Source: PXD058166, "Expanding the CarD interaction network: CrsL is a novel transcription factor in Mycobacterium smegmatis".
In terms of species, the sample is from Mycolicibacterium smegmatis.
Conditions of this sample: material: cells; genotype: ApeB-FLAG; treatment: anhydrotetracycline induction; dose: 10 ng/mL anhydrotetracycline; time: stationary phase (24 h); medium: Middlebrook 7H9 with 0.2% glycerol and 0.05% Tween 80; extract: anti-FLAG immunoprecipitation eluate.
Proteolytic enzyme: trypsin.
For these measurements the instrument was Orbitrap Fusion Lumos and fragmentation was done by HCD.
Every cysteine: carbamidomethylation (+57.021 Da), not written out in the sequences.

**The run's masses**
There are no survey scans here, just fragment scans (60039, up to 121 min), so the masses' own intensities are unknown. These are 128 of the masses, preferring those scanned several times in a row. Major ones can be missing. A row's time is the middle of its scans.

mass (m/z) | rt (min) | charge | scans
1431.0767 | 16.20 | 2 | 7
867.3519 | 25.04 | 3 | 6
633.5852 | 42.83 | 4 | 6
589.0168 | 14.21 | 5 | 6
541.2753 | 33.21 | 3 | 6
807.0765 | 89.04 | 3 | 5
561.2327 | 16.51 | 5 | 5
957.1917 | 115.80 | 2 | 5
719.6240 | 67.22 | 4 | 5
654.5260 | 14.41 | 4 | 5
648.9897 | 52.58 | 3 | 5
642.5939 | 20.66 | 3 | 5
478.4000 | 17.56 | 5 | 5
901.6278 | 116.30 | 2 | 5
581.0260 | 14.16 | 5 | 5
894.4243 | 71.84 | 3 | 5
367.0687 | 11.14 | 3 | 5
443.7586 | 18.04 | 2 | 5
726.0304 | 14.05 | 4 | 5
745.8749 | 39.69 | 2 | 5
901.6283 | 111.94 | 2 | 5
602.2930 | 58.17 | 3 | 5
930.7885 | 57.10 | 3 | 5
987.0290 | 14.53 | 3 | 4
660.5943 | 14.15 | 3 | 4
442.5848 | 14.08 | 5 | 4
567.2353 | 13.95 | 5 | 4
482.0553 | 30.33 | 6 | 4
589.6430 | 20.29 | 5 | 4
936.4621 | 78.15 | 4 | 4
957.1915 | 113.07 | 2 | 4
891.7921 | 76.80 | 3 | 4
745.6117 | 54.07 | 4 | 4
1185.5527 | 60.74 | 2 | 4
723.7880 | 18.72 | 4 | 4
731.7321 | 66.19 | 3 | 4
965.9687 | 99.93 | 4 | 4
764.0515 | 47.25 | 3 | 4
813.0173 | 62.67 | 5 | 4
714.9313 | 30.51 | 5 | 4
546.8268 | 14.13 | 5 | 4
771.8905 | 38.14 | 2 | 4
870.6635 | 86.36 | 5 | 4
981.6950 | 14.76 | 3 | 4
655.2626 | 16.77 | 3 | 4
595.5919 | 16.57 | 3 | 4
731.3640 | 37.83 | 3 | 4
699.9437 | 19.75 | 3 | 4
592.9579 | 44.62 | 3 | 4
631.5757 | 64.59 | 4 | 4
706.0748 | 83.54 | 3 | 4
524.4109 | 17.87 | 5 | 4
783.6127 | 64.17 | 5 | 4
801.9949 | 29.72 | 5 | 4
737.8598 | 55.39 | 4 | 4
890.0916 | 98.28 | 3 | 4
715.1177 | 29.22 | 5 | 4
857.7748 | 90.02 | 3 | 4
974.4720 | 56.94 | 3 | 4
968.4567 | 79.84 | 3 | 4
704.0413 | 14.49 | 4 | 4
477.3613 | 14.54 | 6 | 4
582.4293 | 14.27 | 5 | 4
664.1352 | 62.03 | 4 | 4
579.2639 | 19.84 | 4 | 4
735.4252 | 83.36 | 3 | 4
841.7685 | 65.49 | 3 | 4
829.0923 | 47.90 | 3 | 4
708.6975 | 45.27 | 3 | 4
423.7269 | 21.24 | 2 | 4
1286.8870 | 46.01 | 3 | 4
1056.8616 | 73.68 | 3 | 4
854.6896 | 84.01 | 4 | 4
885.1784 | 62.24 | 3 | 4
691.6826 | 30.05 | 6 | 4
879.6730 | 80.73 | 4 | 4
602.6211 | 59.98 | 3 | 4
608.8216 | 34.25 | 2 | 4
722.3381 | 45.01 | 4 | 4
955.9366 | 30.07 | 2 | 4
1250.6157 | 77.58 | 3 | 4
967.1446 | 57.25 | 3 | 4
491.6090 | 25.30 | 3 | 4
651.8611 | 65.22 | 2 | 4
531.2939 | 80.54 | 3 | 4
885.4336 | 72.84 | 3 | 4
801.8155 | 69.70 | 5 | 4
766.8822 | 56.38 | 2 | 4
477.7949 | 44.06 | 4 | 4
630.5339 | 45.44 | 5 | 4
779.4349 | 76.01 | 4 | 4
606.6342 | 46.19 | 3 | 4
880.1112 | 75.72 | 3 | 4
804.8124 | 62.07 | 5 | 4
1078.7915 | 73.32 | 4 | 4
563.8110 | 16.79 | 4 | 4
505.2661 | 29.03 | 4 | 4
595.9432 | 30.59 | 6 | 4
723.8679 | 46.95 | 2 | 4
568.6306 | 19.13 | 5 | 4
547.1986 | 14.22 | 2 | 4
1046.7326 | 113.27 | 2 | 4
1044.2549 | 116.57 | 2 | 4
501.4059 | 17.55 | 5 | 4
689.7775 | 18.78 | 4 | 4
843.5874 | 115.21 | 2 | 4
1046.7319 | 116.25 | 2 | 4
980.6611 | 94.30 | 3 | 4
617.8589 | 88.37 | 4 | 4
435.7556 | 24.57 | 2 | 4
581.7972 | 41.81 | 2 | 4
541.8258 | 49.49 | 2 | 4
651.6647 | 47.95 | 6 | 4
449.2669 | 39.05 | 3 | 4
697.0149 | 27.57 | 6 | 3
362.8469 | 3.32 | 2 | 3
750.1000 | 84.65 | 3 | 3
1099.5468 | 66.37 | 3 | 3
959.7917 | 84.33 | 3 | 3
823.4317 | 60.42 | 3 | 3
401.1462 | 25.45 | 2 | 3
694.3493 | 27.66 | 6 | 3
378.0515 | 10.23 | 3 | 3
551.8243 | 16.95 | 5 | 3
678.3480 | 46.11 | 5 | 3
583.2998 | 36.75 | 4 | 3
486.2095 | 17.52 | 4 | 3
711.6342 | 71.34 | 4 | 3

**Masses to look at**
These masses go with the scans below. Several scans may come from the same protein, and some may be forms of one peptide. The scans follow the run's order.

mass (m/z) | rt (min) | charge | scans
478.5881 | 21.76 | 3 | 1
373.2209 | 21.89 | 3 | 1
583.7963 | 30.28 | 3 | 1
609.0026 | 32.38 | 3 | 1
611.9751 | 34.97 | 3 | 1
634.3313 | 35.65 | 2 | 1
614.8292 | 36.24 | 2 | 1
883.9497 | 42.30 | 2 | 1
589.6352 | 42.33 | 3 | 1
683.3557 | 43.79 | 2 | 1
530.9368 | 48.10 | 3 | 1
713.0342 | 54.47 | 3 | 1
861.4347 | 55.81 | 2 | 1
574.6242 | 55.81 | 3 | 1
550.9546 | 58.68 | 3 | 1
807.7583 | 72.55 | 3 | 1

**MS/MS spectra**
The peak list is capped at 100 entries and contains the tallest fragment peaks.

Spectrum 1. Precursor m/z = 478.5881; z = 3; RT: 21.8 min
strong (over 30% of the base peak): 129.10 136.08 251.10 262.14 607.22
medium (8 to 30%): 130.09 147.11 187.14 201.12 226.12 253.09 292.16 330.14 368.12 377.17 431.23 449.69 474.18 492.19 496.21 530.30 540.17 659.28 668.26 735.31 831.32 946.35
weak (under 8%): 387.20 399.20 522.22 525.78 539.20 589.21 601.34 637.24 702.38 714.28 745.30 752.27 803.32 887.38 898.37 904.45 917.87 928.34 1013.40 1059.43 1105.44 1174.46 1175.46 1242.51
Leading candidate: RTEPFTTAVANAR (prob. 90%)
Marked peaks:
431.23 y4
530.30 y5
601.34 y6
702.38 y7
387.20 b3
904.45 b8

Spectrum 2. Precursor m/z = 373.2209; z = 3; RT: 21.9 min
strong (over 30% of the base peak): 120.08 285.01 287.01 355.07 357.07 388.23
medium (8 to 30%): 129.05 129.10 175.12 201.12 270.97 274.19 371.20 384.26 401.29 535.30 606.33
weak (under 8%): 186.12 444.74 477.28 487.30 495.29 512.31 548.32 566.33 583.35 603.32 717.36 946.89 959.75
Leading candidate: KALAQAFNVR (prob. 99%)
Marked peaks:
175.12 y1
274.19 y2
388.23 y3
535.30 y4
606.33 y5
384.26 b4
512.31 b5
583.35 b6
371.20 y3-NH3
717.36 y6-NH3
495.29 b5-NH3
566.33 b6-NH3
120.08 imm. F

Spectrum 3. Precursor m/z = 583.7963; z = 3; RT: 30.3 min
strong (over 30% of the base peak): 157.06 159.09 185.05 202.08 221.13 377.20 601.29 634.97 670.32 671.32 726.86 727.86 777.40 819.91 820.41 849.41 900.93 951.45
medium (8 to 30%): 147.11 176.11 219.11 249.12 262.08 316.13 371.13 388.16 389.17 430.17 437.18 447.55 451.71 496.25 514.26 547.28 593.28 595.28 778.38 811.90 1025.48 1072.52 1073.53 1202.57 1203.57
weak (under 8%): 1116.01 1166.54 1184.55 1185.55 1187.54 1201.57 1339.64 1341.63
Leading candidate: unknown

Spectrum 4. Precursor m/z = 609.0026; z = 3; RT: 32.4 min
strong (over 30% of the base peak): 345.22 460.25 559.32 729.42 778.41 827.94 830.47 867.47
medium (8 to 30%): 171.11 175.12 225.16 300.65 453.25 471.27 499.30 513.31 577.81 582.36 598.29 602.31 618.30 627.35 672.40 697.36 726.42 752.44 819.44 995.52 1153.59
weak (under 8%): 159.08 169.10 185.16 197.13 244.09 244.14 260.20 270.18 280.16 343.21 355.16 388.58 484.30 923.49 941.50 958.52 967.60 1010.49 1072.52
Leading candidate: GLVSRPAADQTGLVDAVR (prob. 99%)
Marked peaks:
175.12 y1
345.22 y3
460.25 y4
559.32 y5
280.16 y5^2
672.40 y6
729.42 y7
830.47 y8
958.52 y9
778.41 y15^2
827.94 y16^2
171.11 b2
270.18 b3
513.31 b5
752.44 b8
867.47 b9
995.52 b10
1153.59 b12
941.50 y9-NH3
819.44 y16-NH3^2
159.08 internal-TG
169.10 internal-PA
244.09 internal-DQ
244.14 internal-SR
343.21 internal-VSR
355.16 internal-PAAD

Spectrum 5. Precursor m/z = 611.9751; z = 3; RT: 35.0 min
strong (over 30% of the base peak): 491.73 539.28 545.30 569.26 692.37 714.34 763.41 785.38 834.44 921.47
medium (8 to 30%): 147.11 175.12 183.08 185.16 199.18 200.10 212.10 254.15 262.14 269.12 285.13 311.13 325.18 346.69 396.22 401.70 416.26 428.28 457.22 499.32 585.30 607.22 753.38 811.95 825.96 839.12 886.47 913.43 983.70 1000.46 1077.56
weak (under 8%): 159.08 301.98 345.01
Leading candidate: ADRELEAQSAAFEQLR (prob. 99%)
Marked peaks:
175.12 y1
416.26 y3
545.30 y4
692.37 y5
346.69 y5^2
763.41 y6
834.44 y7
921.47 y8
585.30 b5
714.34 b6
785.38 b7
913.43 b8
457.22 b8^2
1000.46 b9
491.73 b9-H2O^2
159.08 a2
200.10 internal-AQ

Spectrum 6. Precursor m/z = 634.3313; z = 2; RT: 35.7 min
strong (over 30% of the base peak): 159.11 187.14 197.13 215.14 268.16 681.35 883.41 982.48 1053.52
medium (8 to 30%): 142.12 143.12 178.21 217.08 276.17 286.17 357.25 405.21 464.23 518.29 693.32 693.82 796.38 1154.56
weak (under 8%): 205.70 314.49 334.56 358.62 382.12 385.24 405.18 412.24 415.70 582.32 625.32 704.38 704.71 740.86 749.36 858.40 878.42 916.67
Leading candidate: ITAVSDYIETR (prob. 99%)
Marked peaks:
276.17 y2
405.21 y3
518.29 y4
681.35 y5
796.38 y6
883.41 y7
982.48 y8
1053.52 y9
1154.56 y10
215.14 b2
286.17 b3
385.24 b4
197.13 b2-H2O
268.16 b3-H2O
187.14 a2
357.25 a4
625.32 precursor-H2O^2

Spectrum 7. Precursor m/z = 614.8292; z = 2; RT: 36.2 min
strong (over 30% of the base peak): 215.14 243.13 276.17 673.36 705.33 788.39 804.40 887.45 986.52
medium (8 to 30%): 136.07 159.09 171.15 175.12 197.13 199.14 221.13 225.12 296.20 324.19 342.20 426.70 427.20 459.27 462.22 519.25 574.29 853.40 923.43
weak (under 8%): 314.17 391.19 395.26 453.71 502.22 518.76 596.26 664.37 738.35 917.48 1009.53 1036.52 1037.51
Leading candidate: EIVVDVDNAVR (prob. 99%)
Marked peaks:
175.12 y1
459.27 y4
574.29 y5
673.36 y6
788.39 y7
887.45 y8
986.52 y9
243.13 b2
342.20 b3
225.12 b2-H2O
324.19 b3-H2O
1036.52 b10-H2O
1037.51 b10-NH3
215.14 a2
171.15 internal-VV-CO
199.14 internal-VV
314.17 internal-VVD
Probable co-eluting peptide: TGRPYYNAIVWQDTR, charge 3, m/z 613.98; its peaks: y2 276.17, y3 391.19, y4 519.25, y5 705.33, b6 738.35, y6 804.40, y7 917.48, b8 923.43

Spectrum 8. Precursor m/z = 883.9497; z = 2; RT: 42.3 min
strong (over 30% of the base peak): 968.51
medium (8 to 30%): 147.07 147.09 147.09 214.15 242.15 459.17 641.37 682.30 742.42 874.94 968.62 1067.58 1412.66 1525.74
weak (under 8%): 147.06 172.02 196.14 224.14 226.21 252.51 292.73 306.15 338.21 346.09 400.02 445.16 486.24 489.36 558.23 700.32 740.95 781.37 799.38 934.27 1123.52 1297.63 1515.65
Leading candidate: QILDDDVPETPLQQR (prob. 99%)
Marked peaks:
641.37 y5
742.42 y6
968.51 y8
1067.58 y9
1297.63 y11
1412.66 y12
1525.74 y13
242.15 b2
700.32 b6
799.38 b7
224.14 b2-H2O
338.21 b3-NH3
682.30 b6-H2O
781.37 b7-H2O
214.15 a2
874.94 precursor-H2O^2
346.09 internal-DDD
445.16 internal-DDDV
459.17 internal-LDDD

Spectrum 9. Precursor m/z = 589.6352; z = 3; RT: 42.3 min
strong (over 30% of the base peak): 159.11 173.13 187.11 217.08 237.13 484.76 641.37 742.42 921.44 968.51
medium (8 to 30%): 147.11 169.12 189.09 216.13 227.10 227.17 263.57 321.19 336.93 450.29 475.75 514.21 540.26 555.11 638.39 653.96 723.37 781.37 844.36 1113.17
The same neutral mass as scan 8, at another charge and at about the same time. Shared peaks include that scan's y5, y6 and y8.
Leading candidate: QILDDDVPETPLQQR (prob. 60%)
Marked peaks:
641.37 y5
321.19 y5^2
742.42 y6
968.51 y8
484.76 y8^2
475.75 y8-H2O^2
781.37 b7-H2O

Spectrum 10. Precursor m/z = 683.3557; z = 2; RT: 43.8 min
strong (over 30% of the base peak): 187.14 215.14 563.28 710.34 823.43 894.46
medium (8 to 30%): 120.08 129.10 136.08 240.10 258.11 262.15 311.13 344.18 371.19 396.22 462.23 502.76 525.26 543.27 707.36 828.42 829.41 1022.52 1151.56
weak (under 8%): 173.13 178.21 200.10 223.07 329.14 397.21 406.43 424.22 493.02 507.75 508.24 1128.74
Leading candidate: TLEQAIFTAESR (prob. 99%)
Marked peaks:
262.15 y2
462.23 y4
563.28 y5
710.34 y6
823.43 y7
894.46 y8
1022.52 y9
1151.56 y10
215.14 b2
344.18 b3
543.27 b5
502.76 y9-H2O^2
525.26 b5-H2O
187.14 a2
200.10 internal-QA
240.10 internal-EQ-H2O
258.11 internal-EQ
311.13 internal-EQA-H2O
329.14 internal-EQA
371.19 internal-LEQ
120.08 imm. F

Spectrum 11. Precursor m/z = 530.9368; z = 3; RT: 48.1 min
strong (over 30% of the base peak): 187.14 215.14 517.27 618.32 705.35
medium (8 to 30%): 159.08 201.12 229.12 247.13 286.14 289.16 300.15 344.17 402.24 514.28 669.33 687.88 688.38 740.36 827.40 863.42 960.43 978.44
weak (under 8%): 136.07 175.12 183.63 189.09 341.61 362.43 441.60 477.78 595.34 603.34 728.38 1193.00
Leading candidate: TLLDAVDSASTDINR (prob. 99%)
Marked peaks:
175.12 y1
289.16 y2
402.24 y3
517.27 y4
618.32 y5
705.35 y6
863.42 y8
978.44 y9
215.14 b2
514.28 b5
728.38 b7
344.17 y6-H2O^2
960.43 y9-H2O
595.34 b6-H2O
187.14 a2
159.08 internal-SA
189.09 internal-ST
201.12 internal-LD-CO
229.12 internal-LD
286.14 internal-DAV
300.15 internal-LDA

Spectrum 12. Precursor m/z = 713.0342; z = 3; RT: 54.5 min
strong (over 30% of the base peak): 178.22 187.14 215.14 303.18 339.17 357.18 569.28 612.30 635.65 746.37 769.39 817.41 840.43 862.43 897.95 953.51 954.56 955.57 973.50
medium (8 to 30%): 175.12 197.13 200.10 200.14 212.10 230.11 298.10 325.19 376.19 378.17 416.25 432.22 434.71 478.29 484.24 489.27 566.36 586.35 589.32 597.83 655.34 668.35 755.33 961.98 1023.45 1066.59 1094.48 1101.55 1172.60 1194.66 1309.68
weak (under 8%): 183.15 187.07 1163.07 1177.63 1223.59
Leading candidate: LTQADADLDQLLATVHEQR (prob. 99%)
Marked peaks:
175.12 y1
303.18 y2
432.22 y3
569.28 y4
668.35 y5
769.39 y6
840.43 y7
953.51 y8
1066.59 y9
1194.66 y10
597.83 y10^2
1309.68 y11
655.34 y11^2
862.43 y15^2
897.95 y16^2
961.98 y17^2
215.14 b2
376.19 y6-H2O^2
1177.63 y10-NH3
589.32 y10-NH3^2
197.13 b2-H2O
325.19 b3-H2O
187.14 a2
187.07 internal-AD
200.10 internal-QA
230.11 internal-TQ
357.18 internal-LDQ
Probable co-eluting peptide: NPESQAQLVAQGVAEQLSNR, charge 3, m/z 713.70; its peaks: b2 212.10, y4 489.27, y6 746.37, b7 755.33, y7 817.41, y9 973.50, y10 1101.55, y11 1172.60, b12 1223.59

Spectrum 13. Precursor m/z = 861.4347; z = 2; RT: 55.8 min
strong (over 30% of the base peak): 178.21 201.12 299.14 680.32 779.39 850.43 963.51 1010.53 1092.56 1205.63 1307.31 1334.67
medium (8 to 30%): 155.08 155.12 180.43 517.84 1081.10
Leading candidate: TSQAELELAVEEFGAK (prob. 90%)
Marked peaks:
680.32 y6
779.39 y7
850.43 y8
963.51 y9
1092.56 y10
1205.63 y11
1334.67 y12
201.12 y2-NH3
299.14 b3-H2O

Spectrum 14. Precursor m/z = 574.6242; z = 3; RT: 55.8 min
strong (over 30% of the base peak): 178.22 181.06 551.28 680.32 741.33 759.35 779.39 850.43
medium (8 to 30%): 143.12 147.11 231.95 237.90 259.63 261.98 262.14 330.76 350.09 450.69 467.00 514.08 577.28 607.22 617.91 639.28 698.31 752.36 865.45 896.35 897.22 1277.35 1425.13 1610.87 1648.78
Same neutral mass as scan 13, in a different charge state and at about the same time. Shared peaks include scan 13's y6, y7 and y8.
Leading candidate: TSQAELELAVEEFGAK (prob. 90%)
Marked peaks:
147.11 y1
551.28 y5
680.32 y6
779.39 y7
850.43 y8
759.35 b7
741.33 b7-H2O

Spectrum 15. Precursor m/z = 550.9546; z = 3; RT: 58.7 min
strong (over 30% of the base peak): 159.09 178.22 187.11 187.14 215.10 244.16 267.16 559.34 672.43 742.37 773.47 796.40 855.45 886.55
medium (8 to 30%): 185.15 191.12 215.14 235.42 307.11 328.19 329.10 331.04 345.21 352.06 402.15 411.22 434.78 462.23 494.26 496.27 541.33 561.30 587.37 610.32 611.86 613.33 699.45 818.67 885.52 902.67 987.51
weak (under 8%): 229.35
Leading candidate: AFAFQVPDTLVDTAR (prob. 60%)
Marked peaks:
462.23 y4
561.30 y5
987.51 y9
494.26 y9^2
191.12 a2
Probable co-eluting peptide: DVLTITLTPK, charge 2, m/z 550.83; its peaks: b2 215.10, y2 244.16, b3 328.19, y3 345.21, y5 559.34, y6 672.43, y7 773.47

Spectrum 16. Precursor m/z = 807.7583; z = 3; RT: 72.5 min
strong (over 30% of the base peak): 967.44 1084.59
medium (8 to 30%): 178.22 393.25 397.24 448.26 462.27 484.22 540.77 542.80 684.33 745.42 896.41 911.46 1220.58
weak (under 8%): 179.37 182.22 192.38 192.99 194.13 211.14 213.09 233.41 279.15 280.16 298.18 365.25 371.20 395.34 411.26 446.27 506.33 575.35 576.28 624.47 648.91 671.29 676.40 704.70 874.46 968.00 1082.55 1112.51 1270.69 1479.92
Leading candidate: RVDPTDPDALASVPLEALDALSR (prob. 90%)
Marked peaks:
446.27 y4
745.42 y7
874.46 y8
1084.59 y10
542.80 y10^2
1270.69 y12
371.20 b3
684.33 b6
896.41 b8
967.44 b9
484.22 b9^2
540.77 b10^2
576.28 b11^2
1220.58 b12-H2O
211.14 internal-PL
213.09 internal-DP
397.24 internal-SVPL

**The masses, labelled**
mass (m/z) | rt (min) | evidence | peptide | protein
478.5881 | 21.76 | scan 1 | RTEPFTTAVANAR | Conserved transmembrane protein (I7G5A6)
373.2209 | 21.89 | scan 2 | KALAQAFNVR | Conserved transmembrane protein (I7G5A6)
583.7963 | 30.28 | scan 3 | unknown | -
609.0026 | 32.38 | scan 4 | GLVSRPAADQTGLVDAVR | Conserved transmembrane protein (I7G5A6)
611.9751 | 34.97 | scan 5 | ADRELEAQSAAFEQLR | Conserved transmembrane protein (I7G5A6)
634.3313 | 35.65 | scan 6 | ITAVSDYIETR | Conserved transmembrane protein (I7G5A6)
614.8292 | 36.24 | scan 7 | EIVVDVDNAVR | Conserved transmembrane protein (I7G5A6)
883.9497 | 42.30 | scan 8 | QILDDDVPETPLQQR | Conserved transmembrane protein (I7G5A6)
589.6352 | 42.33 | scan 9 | QILDDDVPETPLQQR (uncertain) | Conserved transmembrane protein (I7G5A6), if the peptide is right
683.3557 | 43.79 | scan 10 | TLEQAIFTAESR | Conserved transmembrane protein (I7G5A6)
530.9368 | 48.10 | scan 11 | TLLDAVDSASTDINR | Conserved transmembrane protein (I7G5A6)
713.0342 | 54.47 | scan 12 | LTQADADLDQLLATVHEQR | Conserved transmembrane protein (I7G5A6)
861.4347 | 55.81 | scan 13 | TSQAELELAVEEFGAK | Conserved transmembrane protein (I7G5A6)
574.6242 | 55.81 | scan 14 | TSQAELELAVEEFGAK | Conserved transmembrane protein (I7G5A6)
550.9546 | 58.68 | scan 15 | AFAFQVPDTLVDTAR (uncertain) | Conserved transmembrane protein (I7G5A6), if the peptide is right
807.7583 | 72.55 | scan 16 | RVDPTDPDALASVPLEALDALSR | Conserved transmembrane protein (I7G5A6)

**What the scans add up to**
- Scans 1, 2, 4, 5, 6, 7, 8, 10, 11, 12, 13, 14 and 16: 12 peptides of Conserved transmembrane protein (MSMEI_4373, I7G5A6). These scans cover residues 202-289, 302-317, 386-403, 414-428, 491-509 and 518-540 of its 680 residues. Scans 9 and 15 may belong here too.